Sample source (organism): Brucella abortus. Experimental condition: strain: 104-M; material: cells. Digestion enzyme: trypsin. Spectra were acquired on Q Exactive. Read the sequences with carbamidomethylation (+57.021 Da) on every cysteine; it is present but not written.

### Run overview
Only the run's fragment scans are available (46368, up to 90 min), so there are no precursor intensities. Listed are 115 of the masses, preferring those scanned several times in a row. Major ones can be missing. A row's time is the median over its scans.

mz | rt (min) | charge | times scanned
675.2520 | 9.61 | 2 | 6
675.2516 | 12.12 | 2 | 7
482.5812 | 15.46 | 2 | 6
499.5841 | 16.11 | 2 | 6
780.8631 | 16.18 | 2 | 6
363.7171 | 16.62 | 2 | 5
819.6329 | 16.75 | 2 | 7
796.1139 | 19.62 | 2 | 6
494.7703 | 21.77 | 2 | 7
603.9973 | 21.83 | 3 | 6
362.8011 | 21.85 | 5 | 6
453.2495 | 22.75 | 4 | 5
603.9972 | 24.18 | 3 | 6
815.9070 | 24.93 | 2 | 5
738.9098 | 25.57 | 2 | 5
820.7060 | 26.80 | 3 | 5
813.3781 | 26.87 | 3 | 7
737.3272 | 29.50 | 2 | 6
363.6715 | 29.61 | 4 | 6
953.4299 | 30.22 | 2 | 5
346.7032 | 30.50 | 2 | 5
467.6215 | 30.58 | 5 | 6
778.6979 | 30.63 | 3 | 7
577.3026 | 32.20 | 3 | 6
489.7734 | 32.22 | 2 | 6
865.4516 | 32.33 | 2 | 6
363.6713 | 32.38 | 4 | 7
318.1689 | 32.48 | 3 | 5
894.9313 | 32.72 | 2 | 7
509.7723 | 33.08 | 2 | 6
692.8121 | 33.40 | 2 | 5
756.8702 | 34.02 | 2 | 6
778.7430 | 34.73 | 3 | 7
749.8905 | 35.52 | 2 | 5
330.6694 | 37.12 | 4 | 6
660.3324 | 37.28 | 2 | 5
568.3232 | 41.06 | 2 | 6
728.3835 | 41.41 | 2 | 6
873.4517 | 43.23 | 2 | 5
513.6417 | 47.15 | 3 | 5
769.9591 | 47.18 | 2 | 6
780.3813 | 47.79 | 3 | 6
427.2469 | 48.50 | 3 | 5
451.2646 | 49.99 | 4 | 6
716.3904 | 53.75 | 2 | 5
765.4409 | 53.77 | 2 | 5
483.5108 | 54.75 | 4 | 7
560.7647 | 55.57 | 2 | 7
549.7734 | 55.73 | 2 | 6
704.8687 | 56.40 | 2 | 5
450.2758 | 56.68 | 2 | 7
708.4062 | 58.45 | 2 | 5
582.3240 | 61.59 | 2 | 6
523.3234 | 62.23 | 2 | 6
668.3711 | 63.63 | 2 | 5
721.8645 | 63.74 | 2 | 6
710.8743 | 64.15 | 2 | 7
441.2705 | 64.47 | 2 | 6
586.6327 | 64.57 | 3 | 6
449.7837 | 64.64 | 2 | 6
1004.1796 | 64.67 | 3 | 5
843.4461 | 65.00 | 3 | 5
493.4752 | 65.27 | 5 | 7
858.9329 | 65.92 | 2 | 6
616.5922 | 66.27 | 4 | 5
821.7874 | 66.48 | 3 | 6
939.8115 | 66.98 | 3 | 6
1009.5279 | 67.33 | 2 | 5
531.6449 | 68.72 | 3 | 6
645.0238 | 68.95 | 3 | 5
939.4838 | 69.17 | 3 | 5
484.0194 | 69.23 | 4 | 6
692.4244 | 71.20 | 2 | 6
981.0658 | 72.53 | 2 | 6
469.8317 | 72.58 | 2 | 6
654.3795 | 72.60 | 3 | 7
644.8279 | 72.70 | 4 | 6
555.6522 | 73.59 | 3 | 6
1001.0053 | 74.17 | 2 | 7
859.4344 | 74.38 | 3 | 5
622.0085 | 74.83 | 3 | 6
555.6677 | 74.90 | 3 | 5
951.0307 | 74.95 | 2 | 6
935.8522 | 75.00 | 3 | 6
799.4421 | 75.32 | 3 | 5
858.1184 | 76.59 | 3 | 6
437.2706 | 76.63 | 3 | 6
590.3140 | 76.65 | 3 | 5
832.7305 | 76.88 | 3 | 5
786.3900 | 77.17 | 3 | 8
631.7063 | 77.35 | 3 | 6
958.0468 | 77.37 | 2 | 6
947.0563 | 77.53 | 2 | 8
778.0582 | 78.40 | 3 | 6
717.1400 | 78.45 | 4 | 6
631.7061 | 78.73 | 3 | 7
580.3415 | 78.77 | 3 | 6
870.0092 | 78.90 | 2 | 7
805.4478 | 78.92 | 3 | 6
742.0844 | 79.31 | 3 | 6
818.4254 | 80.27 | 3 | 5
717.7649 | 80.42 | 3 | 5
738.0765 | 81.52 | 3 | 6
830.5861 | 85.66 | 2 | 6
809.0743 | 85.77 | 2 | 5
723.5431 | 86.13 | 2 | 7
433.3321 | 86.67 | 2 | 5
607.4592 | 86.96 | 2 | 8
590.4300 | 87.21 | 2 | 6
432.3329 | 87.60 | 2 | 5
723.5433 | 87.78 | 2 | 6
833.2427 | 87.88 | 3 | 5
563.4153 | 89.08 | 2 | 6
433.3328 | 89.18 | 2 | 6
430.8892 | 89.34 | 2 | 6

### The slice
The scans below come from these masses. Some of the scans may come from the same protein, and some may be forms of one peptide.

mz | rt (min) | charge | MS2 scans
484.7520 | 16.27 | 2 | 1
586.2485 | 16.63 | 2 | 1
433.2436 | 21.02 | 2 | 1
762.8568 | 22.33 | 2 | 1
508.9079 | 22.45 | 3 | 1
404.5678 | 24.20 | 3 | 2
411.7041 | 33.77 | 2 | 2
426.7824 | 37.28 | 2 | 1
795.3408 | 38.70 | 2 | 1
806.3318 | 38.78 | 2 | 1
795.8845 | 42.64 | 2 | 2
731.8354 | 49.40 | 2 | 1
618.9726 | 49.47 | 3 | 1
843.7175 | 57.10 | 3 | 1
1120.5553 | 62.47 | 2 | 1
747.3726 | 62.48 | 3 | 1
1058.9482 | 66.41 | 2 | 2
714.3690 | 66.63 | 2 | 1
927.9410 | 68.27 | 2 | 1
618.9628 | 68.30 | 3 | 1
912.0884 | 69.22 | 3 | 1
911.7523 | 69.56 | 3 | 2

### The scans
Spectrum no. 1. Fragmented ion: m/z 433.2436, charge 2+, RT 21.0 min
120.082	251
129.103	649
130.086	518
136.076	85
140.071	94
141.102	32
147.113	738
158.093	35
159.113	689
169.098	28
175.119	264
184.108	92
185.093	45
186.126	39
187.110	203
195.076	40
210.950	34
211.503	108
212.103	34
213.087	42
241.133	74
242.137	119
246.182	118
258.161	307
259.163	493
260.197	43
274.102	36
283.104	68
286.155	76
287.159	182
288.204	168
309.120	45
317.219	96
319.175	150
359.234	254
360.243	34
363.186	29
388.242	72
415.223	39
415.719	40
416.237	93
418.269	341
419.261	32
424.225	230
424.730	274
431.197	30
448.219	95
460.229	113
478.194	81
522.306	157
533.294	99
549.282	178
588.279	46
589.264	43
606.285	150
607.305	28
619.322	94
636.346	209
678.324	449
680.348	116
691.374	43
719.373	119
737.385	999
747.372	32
Proposed peptide: KGFDTGIK, 0.99
From: Leucine--tRNA ligase (leuS, Q57B80)
Fragment annotation: 120.082 [Imm-F], 129.103 [y1-H2O+], 130.086 [y1-NH3+], 147.113 [y1+], 169.098 [b2-NH3+], 186.126 [b2+], 260.197 [y2+], 274.102 [internal-DTG], 317.219 [y3+], 418.269 [y4+], 424.730 [parent-NH3++], 431.197 [b4-NH3+], 448.219 [b4+], 533.294 [y5+], 588.279 [b6-H2O+], 589.264 [b6-NH3+], 606.285 [b6+], 691.374 [a7+], 719.373 [b7+], 737.385 [y7+]

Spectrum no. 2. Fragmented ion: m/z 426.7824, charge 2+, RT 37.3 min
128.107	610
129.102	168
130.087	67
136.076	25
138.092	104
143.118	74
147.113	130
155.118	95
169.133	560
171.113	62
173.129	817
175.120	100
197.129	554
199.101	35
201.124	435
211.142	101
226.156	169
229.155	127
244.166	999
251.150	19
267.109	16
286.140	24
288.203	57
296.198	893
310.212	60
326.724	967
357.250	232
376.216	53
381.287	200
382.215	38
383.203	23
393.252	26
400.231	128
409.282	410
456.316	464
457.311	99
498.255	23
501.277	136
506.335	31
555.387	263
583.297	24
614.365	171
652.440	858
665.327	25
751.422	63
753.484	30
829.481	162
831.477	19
Proposed peptide: VTPVVLPK, 0.99
From: Leucine--tRNA ligase (leuS, Q57B80)
Fragment annotation: 129.102 [y1-H2O+], 130.087 [y1-NH3+], 147.113 [y1+], 169.133 [internal-PV-CO], 173.129 [a2+], 197.129 [internal-PV], 201.124 [b2+], 211.142 [internal-LP], 226.156 [y2-H2O+], 244.166 [y2+], 296.198 [internal-PVV], 310.212 [internal-VLP], 326.724 [y6++], 357.250 [y3+], 409.282 [internal-PVVL], 456.316 [y4+], 506.335 [internal-PVVLP], 555.387 [y5+], 652.440 [y6+], 753.484 [y7+]
Apparently also in the isolation window: LGLDEHLTPQR [z=3] - 171.113 [b2+], 175.120 [y1+], 400.231 [y3+], 501.277 [y4+], 614.365 [y5+], 665.327 [b6+], 751.422 [y6+]

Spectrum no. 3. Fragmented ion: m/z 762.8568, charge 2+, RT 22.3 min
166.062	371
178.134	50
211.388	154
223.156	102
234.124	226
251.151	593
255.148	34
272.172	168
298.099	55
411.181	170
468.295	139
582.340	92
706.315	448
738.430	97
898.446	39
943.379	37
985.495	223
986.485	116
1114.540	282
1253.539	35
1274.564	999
Proposed peptide: IHCESCGVNPVPR, 0.99
From: Leucine--tRNA ligase (leuS, Q57B80)
Fragment annotation: 223.156 [a2+], 251.151 [b2+], 255.148 [y2-NH3+], 272.172 [y2+], 298.099 [internal-HC], 411.181 [b3+], 468.295 [y4+], 582.340 [y5+], 706.315 [y12++], 738.430 [y7+], 898.446 [y8+], 943.379 [b8+], 985.495 [y9+], 1114.540 [y10+], 1253.539 [b11+], 1274.564 [y11+]

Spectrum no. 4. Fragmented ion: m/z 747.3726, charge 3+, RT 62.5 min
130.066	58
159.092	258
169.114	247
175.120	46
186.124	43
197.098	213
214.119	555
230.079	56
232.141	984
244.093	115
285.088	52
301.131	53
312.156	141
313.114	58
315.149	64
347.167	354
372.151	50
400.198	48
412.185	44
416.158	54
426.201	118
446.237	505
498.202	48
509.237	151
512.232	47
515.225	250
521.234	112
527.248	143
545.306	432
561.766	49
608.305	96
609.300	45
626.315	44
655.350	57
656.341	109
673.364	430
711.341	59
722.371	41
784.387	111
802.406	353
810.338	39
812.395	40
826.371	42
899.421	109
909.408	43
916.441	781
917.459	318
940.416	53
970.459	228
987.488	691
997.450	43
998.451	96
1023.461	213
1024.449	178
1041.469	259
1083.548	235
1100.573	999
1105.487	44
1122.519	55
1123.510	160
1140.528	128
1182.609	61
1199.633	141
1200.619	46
Proposed peptide: VNWDPVDNTVLANEQVVDGR, 0.99
From: Leucine--tRNA ligase (leuS, Q57B80)
Fragment annotation: 159.092 [Imm-W], 175.120 [y1+], 186.124 [a2+], 214.119 [b2+], 230.079 [internal-DN], 232.141 [y2+], 244.093 [internal-NE], 301.131 [internal-NW], 312.156 [internal-DPV], 347.167 [y3+], 372.151 [internal-NEQ], 400.198 [b3+], 416.158 [internal-NWD], 426.201 [internal-PVDN], 446.237 [y4+], 498.202 [b4-NH3+], 515.225 [b4+], 527.248 [internal-PVDNT], 545.306 [y5+], 626.315 [internal-PVDNTV], 655.350 [y6-H2O+], 656.341 [y6-NH3+], 673.364 [y6+], 711.341 [b6+], 784.387 [y7-H2O+], 802.406 [y7+], 826.371 [b7+], 899.421 [y8-NH3+], 916.441 [y8+], 940.416 [b8+], 970.459 [y9-NH3+], 987.488 [y9+], 1023.461 [b9-H2O+], 1024.449 [b9-NH3+], 1041.469 [b9+], 1083.548 [y10-NH3+], 1100.573 [y10+], 1122.519 [b10-H2O+], 1123.510 [b10-NH3+], 1140.528 [b10+], 1182.609 [y11-NH3+], 1199.633 [y11+]

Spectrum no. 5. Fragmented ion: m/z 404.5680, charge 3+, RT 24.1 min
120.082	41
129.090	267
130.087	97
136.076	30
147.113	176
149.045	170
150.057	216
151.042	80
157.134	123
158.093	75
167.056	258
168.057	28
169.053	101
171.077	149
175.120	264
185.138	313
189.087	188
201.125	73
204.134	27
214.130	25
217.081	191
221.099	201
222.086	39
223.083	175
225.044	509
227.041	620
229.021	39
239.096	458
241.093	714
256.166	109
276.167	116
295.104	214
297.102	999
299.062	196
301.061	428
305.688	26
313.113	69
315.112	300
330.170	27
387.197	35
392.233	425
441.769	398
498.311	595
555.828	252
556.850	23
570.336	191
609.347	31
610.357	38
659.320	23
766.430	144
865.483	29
Proposed peptide: TDLVGRPQAVR, 0.99
From: Leucine--tRNA ligase (leuS, Q57B80)
Fragment annotation: 158.093 [y1-NH3+], 175.120 [y1+], 189.087 [a2+], 217.081 [b2+], 330.170 [b3+], 392.233 [y7++], 441.769 [y8++], 498.311 [y9++], 555.828 [y10++], 570.336 [y5+], 766.430 [y7-NH3+]

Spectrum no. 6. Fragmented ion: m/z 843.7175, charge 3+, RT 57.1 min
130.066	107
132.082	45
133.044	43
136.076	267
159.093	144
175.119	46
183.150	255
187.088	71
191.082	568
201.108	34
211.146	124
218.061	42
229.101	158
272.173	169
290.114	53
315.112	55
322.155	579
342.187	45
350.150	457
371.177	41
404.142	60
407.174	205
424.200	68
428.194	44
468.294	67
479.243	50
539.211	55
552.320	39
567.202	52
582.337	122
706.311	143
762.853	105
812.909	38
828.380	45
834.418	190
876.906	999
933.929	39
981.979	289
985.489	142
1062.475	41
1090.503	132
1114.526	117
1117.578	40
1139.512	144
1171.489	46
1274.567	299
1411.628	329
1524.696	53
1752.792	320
Compared with scan 3, the neutral mass is about 1004.43 Da heavier. The peaks in common include that scan's y2+, y4+, y5+, y9+, y10+, y11+ and y12++.
Proposed peptide: YWGCPIPMIHCESCGVNPVPR, 0.99
From: Leucine--tRNA ligase (leuS, Q57B80)
Fragment annotation: 133.044 [Imm-C(cam)], 136.076 [Imm-Y], 159.093 [Imm-W], 175.119 [y1+], 183.150 [internal-PI-CO], 201.108 [internal-PM-CO], 211.146 [internal-PI], 218.061 [internal-GC], 229.101 [internal-PM], 272.173 [y2+], 315.112 [internal-GCP], 322.155 [a2+], 342.187 [internal-IPM], 350.150 [b2+], 371.177 [internal-CPI], 404.142 [internal-WGC], 407.174 [b3+], 428.194 [internal-GCPI], 468.294 [y4+], 479.243 [internal-PMIH], 539.211 [a4+], 552.320 [internal-PIPMI], 567.202 [b4+], 582.337 [y5+], 706.311 [y12++], 762.853 [y13++], 828.380 [y14++], 876.906 [y15++], 981.979 [y17++], 985.489 [y9+], 1090.503 [y19++], 1114.526 [y10+], 1274.567 [y11+], 1411.628 [y12+], 1524.696 [y13+], 1752.792 [y15+]

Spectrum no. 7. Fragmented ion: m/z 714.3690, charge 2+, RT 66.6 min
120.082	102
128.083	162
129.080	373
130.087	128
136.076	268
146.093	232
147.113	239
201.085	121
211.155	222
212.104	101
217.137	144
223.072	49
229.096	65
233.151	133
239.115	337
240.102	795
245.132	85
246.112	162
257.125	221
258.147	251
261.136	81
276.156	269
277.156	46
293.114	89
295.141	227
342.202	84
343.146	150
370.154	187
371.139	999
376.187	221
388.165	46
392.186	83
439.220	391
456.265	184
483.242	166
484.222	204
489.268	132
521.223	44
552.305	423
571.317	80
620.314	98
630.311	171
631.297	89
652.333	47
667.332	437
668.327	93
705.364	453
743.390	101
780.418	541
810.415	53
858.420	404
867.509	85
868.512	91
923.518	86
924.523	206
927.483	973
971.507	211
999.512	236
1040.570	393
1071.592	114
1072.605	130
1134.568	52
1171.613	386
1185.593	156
Proposed peptide: QQMLFIDLYEK, 0.99
From: Leucine--tRNA ligase (leuS, Q57B80)
Fragment annotation: 120.082 [Imm-F], 130.087 [y1-NH3+], 136.076 [Imm-Y], 147.113 [y1+], 217.137 [internal-ML-CO], 239.115 [b2-H2O+], 240.102 [b2-NH3+], 245.132 [internal-ML], 257.125 [b2+], 258.147 [y2-H2O+], 276.156 [y2+], 277.156 [internal-LY], 293.114 [internal-YE], 342.202 [internal-IDL], 370.154 [b3-H2O+], 371.139 [b3-NH3+], 376.187 [internal-FID], 388.165 [b3+], 439.220 [y3+], 483.242 [b4-H2O+], 484.222 [b4-NH3+], 521.223 [internal-DLYE], 552.305 [y4+], 630.311 [b5-H2O+], 631.297 [b5-NH3+], 667.332 [y5+], 705.364 [parent-H2O++], 743.390 [b6-H2O+], 780.418 [y6+], 858.420 [b7-H2O+], 927.483 [y7+], 971.507 [b8-H2O+], 1040.570 [y8+], 1134.568 [b9-H2O+], 1171.613 [y9+]

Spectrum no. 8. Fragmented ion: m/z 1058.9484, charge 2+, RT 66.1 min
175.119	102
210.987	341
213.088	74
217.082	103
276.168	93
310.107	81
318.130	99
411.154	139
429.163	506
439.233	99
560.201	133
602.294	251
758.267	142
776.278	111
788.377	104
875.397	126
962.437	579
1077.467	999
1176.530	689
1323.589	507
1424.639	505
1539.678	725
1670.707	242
Proposed peptide: ETDTMDTFVDSSWYYTR, 0.99
From: Leucine--tRNA ligase (leuS, Q57B80)
Fragment annotation: 175.119 [y1+], 213.088 [b2-H2O+], 217.082 [internal-TD], 276.168 [y2+], 318.130 [a3+], 429.163 [b4-H2O+], 439.233 [y3+], 560.201 [b5-H2O+], 602.294 [y4+], 776.278 [b7-H2O+], 788.377 [y5+], 875.397 [y6+], 962.437 [y7+], 1077.467 [y8+], 1176.530 [y9+], 1323.589 [y10+], 1424.639 [y11+], 1539.678 [y12+], 1670.707 [y13+]

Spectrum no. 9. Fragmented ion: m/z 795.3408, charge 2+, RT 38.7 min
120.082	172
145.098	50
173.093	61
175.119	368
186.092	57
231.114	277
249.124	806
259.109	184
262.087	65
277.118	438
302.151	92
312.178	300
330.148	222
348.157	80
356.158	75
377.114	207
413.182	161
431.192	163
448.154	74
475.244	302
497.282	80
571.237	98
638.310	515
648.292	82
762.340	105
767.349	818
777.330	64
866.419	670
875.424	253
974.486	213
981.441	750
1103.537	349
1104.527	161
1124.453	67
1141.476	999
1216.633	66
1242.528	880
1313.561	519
Proposed peptide: EFATCDVEYYHR, 0.99
From: Leucine--tRNA ligase (leuS, Q57B80)
Fragment annotation: 120.082 [Imm-F], 145.098 [internal-AT-CO], 173.093 [internal-AT], 175.119 [y1+], 249.124 [a2+], 259.109 [b2-H2O+], 262.087 [internal-TC], 277.118 [b2+], 312.178 [y2+], 330.148 [b3-H2O+], 348.157 [b3+], 377.114 [internal-TCD], 431.192 [b4-H2O+], 448.154 [internal-ATCD], 475.244 [y3+], 571.237 [y8++], 638.310 [y4+], 767.349 [y5+], 866.419 [y6+], 981.441 [y7+], 1124.453 [y8-NH3+], 1141.476 [y8+], 1242.528 [y9+], 1313.561 [y10+]

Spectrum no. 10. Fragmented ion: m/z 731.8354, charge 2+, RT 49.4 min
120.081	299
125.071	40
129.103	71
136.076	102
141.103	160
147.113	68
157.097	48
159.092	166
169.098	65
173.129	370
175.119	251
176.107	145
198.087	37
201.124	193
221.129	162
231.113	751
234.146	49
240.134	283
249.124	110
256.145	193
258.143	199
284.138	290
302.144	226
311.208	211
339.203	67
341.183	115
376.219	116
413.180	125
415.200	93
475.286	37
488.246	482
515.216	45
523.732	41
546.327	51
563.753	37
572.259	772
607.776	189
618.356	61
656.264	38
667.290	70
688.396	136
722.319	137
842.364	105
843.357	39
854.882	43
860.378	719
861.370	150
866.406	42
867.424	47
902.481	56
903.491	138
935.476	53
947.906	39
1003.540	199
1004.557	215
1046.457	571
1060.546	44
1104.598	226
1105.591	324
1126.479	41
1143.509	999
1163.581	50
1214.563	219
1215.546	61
Proposed peptide: FTAPWENEPTDR, 0.99
From: Leucine--tRNA ligase (leuS, Q57B80)
Fragment annotation: 120.081 [Imm-F], 141.103 [internal-AP-CO], 159.092 [Imm-W], 169.098 [internal-AP], 175.119 [y1+], 221.129 [a2+], 231.113 [b2-H2O+], 249.124 [b2+], 256.145 [internal-PW-CO], 284.138 [internal-PW], 413.180 [internal-PWE], 488.246 [y4+], 515.216 [y8-NH3++], 523.732 [y8++], 572.259 [y9++], 607.776 [y10++], 842.364 [y7-H2O+], 843.357 [y7-NH3+], 860.378 [y7+], 1046.457 [y8+], 1126.479 [y9-NH3+], 1143.509 [y9+]
Apparently also in the isolation window: VGTVTTDVAAAVAASK [z=2] - 147.113 [y1+], 157.097 [b2+], 234.146 [y2+], 376.219 [y4+], 475.286 [y5+], 546.327 [y6+], 688.396 [y8+], 1003.540 [y11+], 1104.598 [y12+]

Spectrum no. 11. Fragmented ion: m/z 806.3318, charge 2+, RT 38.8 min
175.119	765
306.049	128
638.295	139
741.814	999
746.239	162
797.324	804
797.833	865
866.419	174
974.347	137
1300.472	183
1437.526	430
Proposed peptide: EFATCDVEYYHR with a sodium ion in place of a proton (+21.982 Da); the site is not settled, 0.40; another sequence or form, 0.60
From: Leucine--tRNA ligase (leuS, Q57B80), if the peptide is right
Fragment annotation: 175.119 [y1+], 638.295 [y4+], 746.239 [b6+], 797.324 [parent-H2O++], 797.833 [parent-H2O++ iso1], 866.419 [y6+], 974.347 [b8+], 1300.472 [b10+], 1437.526 [b11+]

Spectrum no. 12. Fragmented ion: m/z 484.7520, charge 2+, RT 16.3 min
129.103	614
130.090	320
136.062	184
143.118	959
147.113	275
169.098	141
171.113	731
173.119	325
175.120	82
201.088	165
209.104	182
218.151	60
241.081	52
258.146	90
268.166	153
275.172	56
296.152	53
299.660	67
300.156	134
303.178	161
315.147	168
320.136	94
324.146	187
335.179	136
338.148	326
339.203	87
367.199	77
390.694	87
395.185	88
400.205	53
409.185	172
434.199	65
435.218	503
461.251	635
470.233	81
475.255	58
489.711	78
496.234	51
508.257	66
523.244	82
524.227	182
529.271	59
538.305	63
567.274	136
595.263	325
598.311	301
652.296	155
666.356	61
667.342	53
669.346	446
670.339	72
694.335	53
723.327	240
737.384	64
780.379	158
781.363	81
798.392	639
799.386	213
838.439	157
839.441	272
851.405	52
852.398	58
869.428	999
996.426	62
Proposed peptide: VAEAHWQK, 0.99
From: Leucine--tRNA ligase (leuS, Q57B80)
Fragment annotation: 129.103 [y1-H2O+], 143.118 [a2+], 147.113 [y1+], 171.113 [b2+], 201.088 [internal-AE], 209.104 [internal-AH], 258.146 [y2-NH3+], 275.172 [y2+], 296.152 [internal-HW-CO], 299.660 [y4++], 300.156 [b3+], 315.147 [internal-WQ], 320.136 [internal-EAH-H2O], 324.146 [internal-HW], 335.179 [y5++], 338.148 [internal-EAH], 390.694 [y6-H2O++], 395.185 [internal-AHW], 409.185 [internal-AEAH], 435.218 [y7++], 461.251 [y3+], 508.257 [b5+], 523.244 [internal-AHWQ], 524.227 [internal-EAHW], 598.311 [y4+], 669.346 [y5+], 694.335 [b6+], 780.379 [y6-H2O+], 781.363 [y6-NH3+], 798.392 [y6+], 852.398 [y7-NH3+], 869.428 [y7+]

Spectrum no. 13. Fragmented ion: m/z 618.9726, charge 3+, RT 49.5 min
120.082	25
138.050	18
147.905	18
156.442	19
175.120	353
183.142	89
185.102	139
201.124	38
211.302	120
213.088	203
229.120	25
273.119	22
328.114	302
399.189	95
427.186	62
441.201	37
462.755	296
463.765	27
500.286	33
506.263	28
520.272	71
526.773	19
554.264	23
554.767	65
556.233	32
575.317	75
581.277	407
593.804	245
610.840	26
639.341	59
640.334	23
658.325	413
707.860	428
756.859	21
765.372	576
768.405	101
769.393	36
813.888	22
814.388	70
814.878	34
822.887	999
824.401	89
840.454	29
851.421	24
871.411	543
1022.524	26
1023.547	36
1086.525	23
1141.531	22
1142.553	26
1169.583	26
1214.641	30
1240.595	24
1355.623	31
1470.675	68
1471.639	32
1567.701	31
Proposed peptide: LPDDVEFDRPGNPLDR, 0.99
From: Leucine--tRNA ligase (leuS, Q57B80)
Fragment annotation: 120.082 [Imm-F], 175.120 [y1+], 201.124 [internal-VE-CO], 213.088 [internal-PD], 229.120 [internal-VE], 273.119 [y2-NH3+], 328.114 [internal-PDD], 427.186 [internal-PDDV], 441.201 [b4+], 462.755 [y8++], 500.286 [y4+], 520.272 [y9++], 581.277 [y15+++], 593.804 [y10++], 658.325 [y11++], 707.860 [y12++], 756.859 [y13-NH3++], 765.372 [y13++], 768.405 [y7+], 813.888 [y14-H2O++], 822.887 [y14++], 871.411 [y15++], 1169.583 [y10-NH3+], 1355.623 [b12+]

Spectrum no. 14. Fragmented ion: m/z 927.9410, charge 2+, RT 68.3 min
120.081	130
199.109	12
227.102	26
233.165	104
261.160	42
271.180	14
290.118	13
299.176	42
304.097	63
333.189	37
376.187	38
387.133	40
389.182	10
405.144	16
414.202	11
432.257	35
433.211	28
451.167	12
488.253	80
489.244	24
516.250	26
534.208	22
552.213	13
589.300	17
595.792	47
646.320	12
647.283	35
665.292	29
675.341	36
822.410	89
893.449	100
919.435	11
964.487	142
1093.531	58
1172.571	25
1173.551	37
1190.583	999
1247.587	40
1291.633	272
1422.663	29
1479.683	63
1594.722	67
Proposed peptide: FLDGMTPEAAFNEVASR, 0.99
From: Leucine--tRNA ligase (leuS, Q57B80)
Fragment annotation: 120.081 [Imm-F], 199.109 [internal-TP], 227.102 [internal-PE], 233.165 [a2+], 261.160 [b2+], 290.118 [internal-GMT], 304.097 [internal-DGM], 333.189 [y3+], 376.187 [b3+], 405.144 [internal-DGMT], 414.202 [internal-NEVA], 432.257 [y4+], 433.211 [b4+], 516.250 [internal-PEAAF], 595.792 [y11++], 646.320 [y12++], 647.283 [b6-H2O+], 665.292 [b6+], 675.341 [y6+], 822.410 [y7+], 893.449 [y8+], 919.435 [parent-NH3++], 964.487 [y9+], 1093.531 [y10+], 1172.571 [y11-H2O+], 1173.551 [y11-NH3+], 1190.583 [y11+], 1291.633 [y12+], 1422.663 [y13+], 1479.683 [y14+], 1594.722 [y15+]

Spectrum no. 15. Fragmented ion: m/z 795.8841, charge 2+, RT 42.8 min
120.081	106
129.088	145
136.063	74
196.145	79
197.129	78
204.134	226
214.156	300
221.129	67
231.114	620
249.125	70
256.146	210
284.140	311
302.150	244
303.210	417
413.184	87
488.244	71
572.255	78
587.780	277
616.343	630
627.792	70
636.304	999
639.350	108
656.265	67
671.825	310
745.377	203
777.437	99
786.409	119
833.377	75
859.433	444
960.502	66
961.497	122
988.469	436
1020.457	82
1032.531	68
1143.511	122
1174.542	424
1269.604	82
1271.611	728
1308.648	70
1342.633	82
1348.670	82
Against scan 10, the neutral mass is about 128.10 Da heavier. Shared peaks include that scan's b2+. Shifted by that mass, divided by the ion's charge: that scan's y1+ to 303.210 (y2+ here), y4+ to 616.343 (y5+ here), y7+ to 988.469 (y8+ here), y8+ to 1174.542 (y9+ here), y8++ to 587.780 (y9++ here).
Proposed peptide: FTAPWENEPTDRK, 0.99
From: Leucine--tRNA ligase (leuS, Q57B80)
Fragment annotation: 120.081 [Imm-F], 221.129 [a2+], 231.114 [b2-H2O+], 249.125 [b2+], 256.146 [internal-PW-CO], 284.140 [internal-PW], 302.150 [b3-H2O+], 303.210 [y2+], 413.184 [internal-PWE], 587.780 [y9++], 616.343 [y5+], 627.792 [y10-NH3++], 636.304 [y10++], 656.265 [internal-PWENE], 671.825 [y11++], 745.377 [y6+], 859.433 [y7+], 988.469 [y8+], 1174.542 [y9+], 1271.611 [y10+], 1342.633 [y11+]

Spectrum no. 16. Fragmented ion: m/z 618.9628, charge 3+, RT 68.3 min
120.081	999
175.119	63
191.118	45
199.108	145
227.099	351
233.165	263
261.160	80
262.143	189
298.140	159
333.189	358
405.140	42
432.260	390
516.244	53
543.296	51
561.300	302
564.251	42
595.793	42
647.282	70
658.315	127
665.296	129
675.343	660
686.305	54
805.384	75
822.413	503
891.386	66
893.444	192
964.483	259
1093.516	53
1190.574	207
The same neutral mass as scan 14, in a different charge state and at about the same time. The peaks in common include scan 14's y4+, y6+, y7+, y8+, y9+, y10+, y11+ and y11++.
Proposed peptide: FLDGMTPEAAFNEVASR, 0.99
From: Leucine--tRNA ligase (leuS, Q57B80)
Fragment annotation: 120.081 [Imm-F], 175.119 [y1+], 199.108 [internal-TP], 233.165 [a2+], 261.160 [b2+], 298.140 [internal-PEA], 333.189 [y3+], 432.260 [y4+], 516.244 [internal-PEAAF], 543.296 [y5-H2O+], 561.300 [y5+], 564.251 [b5+], 595.793 [y11++], 647.282 [b6-H2O+], 658.315 [y6-NH3+], 665.296 [b6+], 675.343 [y6+], 805.384 [y7-NH3+], 822.413 [y7+], 891.386 [b8+], 893.444 [y8+], 964.483 [y9+], 1093.516 [y10+], 1190.574 [y11+]

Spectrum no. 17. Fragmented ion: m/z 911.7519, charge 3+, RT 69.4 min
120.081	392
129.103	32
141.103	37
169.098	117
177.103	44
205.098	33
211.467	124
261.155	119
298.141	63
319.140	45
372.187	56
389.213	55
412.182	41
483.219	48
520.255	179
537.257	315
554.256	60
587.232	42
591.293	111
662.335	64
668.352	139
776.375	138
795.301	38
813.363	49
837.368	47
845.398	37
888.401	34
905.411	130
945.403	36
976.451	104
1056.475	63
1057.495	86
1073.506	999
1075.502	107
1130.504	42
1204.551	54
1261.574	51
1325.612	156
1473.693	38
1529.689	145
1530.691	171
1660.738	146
Proposed peptide: GFNVLHPMGWDAFGMPAENAAMQNK, 0.99
From: Leucine--tRNA ligase (leuS, Q57B80)
Fragment annotation: 120.081 [Imm-F], 129.103 [y1-H2O+], 141.103 [internal-PA-CO], 169.098 [internal-PA], 177.103 [a2+], 205.098 [b2+], 261.155 [y2+], 298.141 [internal-PAE], 319.140 [b3+], 372.187 [y3-NH3+], 389.213 [y3+], 412.182 [internal-PAEN], 483.219 [internal-PAENA], 520.255 [y4+], 537.257 [y10++], 554.256 [internal-PAENAA], 587.232 [internal-PMGWD], 591.293 [y5+], 662.335 [y6+], 668.352 [b6+], 776.375 [y7+], 888.401 [y8-NH3+], 905.411 [y8+], 976.451 [y9+], 1056.475 [y10-NH3+], 1073.506 [y10+], 1204.551 [y11+], 1261.574 [y12+], 1325.612 [b12+], 1529.689 [b14+], 1530.691 [b14+ iso1], 1660.738 [b15+]

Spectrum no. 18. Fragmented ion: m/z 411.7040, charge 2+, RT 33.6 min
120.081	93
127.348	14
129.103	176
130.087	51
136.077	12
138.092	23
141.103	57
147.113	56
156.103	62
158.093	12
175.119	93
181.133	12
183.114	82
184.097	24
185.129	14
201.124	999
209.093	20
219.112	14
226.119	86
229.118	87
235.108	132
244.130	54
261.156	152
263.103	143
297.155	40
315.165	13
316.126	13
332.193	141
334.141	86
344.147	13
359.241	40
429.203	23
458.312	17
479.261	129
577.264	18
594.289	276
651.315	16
Proposed peptide: DLDFANK, 0.99
From: Leucine--tRNA ligase (leuS, Q57B80)
Fragment annotation: 120.081 [Imm-F], 129.103 [y1-H2O+], 130.087 [y1-NH3+], 147.113 [y1+], 201.124 [a2+], 219.112 [internal-FA], 229.118 [b2+], 235.108 [internal-DF-CO], 244.130 [y2-NH3+], 261.156 [y2+], 263.103 [internal-DF], 315.165 [y3-NH3+], 332.193 [y3+], 334.141 [internal-DFA], 344.147 [b3+], 479.261 [y4+], 577.264 [y5-NH3+], 594.289 [y5+]

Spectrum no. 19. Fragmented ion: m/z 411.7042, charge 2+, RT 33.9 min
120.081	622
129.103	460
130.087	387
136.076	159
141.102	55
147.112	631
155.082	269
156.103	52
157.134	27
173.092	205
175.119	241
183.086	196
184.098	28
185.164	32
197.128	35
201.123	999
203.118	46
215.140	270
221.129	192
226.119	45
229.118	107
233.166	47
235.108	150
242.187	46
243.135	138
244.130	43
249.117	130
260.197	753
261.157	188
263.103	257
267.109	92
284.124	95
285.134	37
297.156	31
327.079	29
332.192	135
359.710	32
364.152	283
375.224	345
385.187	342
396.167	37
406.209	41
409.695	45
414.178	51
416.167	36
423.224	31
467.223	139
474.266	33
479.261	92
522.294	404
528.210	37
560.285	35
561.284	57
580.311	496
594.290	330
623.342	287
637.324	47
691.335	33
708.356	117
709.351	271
Same precursor as scan 18 and at about the same time. Recurring here: scan 18's b2+, y1+, y2+, y3+, y4+ and y5+.
Proposed peptide: DLDFANK, 0.98
From: Leucine--tRNA ligase (leuS, Q57B80)
Fragment annotation: 120.081 [Imm-F], 129.103 [y1-H2O+], 130.087 [y1-NH3+], 147.112 [y1+], 201.123 [a2+], 229.118 [b2+], 244.130 [y2-NH3+], 261.157 [y2+], 332.192 [y3+], 479.261 [y4+], 594.290 [y5+]

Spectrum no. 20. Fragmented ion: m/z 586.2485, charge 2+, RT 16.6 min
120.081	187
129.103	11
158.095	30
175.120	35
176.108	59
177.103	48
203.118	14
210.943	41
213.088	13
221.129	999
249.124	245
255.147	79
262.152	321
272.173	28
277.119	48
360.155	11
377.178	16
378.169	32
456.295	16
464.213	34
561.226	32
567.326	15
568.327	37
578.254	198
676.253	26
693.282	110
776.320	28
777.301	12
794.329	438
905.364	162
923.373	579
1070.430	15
Proposed peptide: TFETDNSDSR, 0.99
From: Leucine--tRNA ligase (leuS, Q57B80)
Fragment annotation: 120.081 [Imm-F], 158.095 [y1-NH3+], 175.120 [y1+], 221.129 [a2+], 249.124 [b2+], 262.152 [y2+], 277.119 [internal-FE], 360.155 [b3-H2O+], 377.178 [y3+], 378.169 [b3+], 464.213 [y4+], 561.226 [y5-NH3+], 578.254 [y5+], 676.253 [y6-NH3+], 693.282 [y6+], 776.320 [y7-H2O+], 777.301 [b7-H2O+], 794.329 [y7+], 905.364 [y8-H2O+], 923.373 [y8+]

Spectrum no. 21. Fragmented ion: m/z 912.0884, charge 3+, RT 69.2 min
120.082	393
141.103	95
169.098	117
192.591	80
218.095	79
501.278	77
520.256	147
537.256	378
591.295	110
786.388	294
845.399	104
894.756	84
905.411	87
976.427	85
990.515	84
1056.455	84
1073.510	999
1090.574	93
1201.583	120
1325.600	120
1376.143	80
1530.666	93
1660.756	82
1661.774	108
Proposed peptide: GFNVLHPMGWDAFGMPAENAAMQNK via the M+1 peak, 0.60; another sequence or form, 0.40
From: Leucine--tRNA ligase (leuS, Q57B80), if the peptide is right
Fragment annotation: 120.082 [Imm-F], 141.103 [internal-PA-CO], 169.098 [internal-PA], 520.256 [y4+], 537.256 [y10++], 591.295 [y5+], 905.411 [y8+], 976.427 [y18-NH3++], 1073.510 [y10+], 1325.600 [b12+], 1660.756 [b15+]

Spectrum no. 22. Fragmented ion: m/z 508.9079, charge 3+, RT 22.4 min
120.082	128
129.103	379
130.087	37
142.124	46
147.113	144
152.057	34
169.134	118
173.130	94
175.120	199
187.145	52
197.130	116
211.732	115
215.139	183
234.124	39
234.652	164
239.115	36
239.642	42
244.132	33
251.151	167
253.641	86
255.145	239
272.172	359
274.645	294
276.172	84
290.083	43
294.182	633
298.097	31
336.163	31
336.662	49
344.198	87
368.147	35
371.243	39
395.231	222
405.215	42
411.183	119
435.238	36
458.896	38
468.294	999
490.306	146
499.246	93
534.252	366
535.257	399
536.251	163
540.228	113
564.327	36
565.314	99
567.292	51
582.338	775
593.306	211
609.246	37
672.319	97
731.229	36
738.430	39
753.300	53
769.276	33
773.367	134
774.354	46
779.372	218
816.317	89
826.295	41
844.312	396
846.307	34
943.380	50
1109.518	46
The same neutral mass as scan 3, in a different charge state and at about the same time. Recurring here: that scan's b2+, b3+, b8+, y2+, y4+, y5+ and y7+.
Proposed peptide: IHCESCGVNPVPR, 0.99
From: Leucine--tRNA ligase (leuS, Q57B80)
Fragment annotation: 169.134 [internal-PV-CO], 175.120 [y1+], 197.130 [internal-PV], 234.652 [y4++], 251.151 [b2+], 255.145 [y2-NH3+], 272.172 [y2+], 290.083 [internal-CE], 294.182 [internal-PVP], 298.097 [internal-HC], 371.243 [y3+], 411.183 [b3+], 468.294 [y4+], 540.228 [b4+], 565.314 [y5-NH3+], 582.338 [y5+], 609.246 [b5-H2O+], 738.430 [y7+], 769.276 [b6-H2O+], 816.317 [a7+], 826.295 [b7-H2O+], 844.312 [b7+], 943.380 [b8+]

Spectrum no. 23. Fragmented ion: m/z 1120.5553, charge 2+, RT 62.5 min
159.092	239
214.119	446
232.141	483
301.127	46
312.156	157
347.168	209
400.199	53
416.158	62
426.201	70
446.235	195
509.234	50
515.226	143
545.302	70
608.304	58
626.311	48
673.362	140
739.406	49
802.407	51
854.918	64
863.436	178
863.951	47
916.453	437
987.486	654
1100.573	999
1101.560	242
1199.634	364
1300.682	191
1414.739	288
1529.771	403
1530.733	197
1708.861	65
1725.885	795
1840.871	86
The same neutral mass as scan 4, in a different charge state and at about the same time. Shared peaks include scan 4's y4+, y5+, y6+, y7+, y8+, y9+, y10+ and y11+.
Proposed peptide: VNWDPVDNTVLANEQVVDGR, 0.99
From: Leucine--tRNA ligase (leuS, Q57B80)
Fragment annotation: 159.092 [Imm-W], 214.119 [b2+], 232.141 [y2+], 312.156 [internal-DPV], 347.168 [y3+], 400.199 [b3+], 416.158 [internal-NWD], 426.201 [internal-PVDN], 446.235 [y4+], 515.226 [b4+], 545.302 [y5+], 626.311 [internal-PVDNTV], 673.362 [y6+], 802.407 [y7+], 854.918 [y16-NH3++], 863.436 [y16++], 916.453 [y8+], 987.486 [y9+], 1100.573 [y10+], 1199.634 [y11+], 1300.682 [y12+], 1414.739 [y13+], 1529.771 [y14+], 1708.861 [y16-NH3+], 1725.885 [y16+]

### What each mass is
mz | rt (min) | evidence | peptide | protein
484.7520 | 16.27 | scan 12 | VAEAHWQK | leuS
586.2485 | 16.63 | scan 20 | TFETDNSDSR | leuS
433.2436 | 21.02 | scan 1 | KGFDTGIK | leuS
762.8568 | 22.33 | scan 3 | IHCESCGVNPVPR | leuS
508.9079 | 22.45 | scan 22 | IHCESCGVNPVPR | leuS
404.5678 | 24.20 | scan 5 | TDLVGRPQAVR | leuS
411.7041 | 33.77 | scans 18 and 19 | DLDFANK | leuS
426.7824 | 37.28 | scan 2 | VTPVVLPK | leuS
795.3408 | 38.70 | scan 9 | EFATCDVEYYHR | leuS
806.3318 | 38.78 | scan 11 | EFATCDVEYYHR, carrying a sodium ion in place of a proton (+21.982 Da) at an undetermined site (only a guess) | leuS, if the peptide is right
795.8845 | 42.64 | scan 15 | FTAPWENEPTDRK | leuS
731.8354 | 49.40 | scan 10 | FTAPWENEPTDR | leuS
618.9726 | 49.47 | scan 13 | LPDDVEFDRPGNPLDR | leuS
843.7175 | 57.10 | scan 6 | YWGCPIPMIHCESCGVNPVPR | leuS
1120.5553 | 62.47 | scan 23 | VNWDPVDNTVLANEQVVDGR | leuS
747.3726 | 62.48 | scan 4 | VNWDPVDNTVLANEQVVDGR | leuS
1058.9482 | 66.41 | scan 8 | ETDTMDTFVDSSWYYTR | leuS
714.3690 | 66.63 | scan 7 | QQMLFIDLYEK | leuS
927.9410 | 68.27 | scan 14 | FLDGMTPEAAFNEVASR | leuS
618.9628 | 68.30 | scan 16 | FLDGMTPEAAFNEVASR | leuS
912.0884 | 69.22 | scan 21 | GFNVLHPMGWDAFGMPAENAAMQNK via the M+1 peak (uncertain) | leuS, if the peptide is right
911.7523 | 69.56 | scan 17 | GFNVLHPMGWDAFGMPAENAAMQNK | leuS

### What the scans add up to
- Scans 1, 2, 3, 4, 5, 6, 7, 8, 9, 10, 12, 13, 14, 15, 16, 17, 18, 19, 20, 22 and 23: 17 peptides of Leucine--tRNA ligase (leuS, Q57B80). These scans cover residues 10-17, 24-33, 71-95, 125-147, 157-176, 307-314, 352-358, 363-370, 395-411, 415-425, 441-461, 468-483 and 502-531 of its 877 residues. Scans 11 and 21 may belong here too.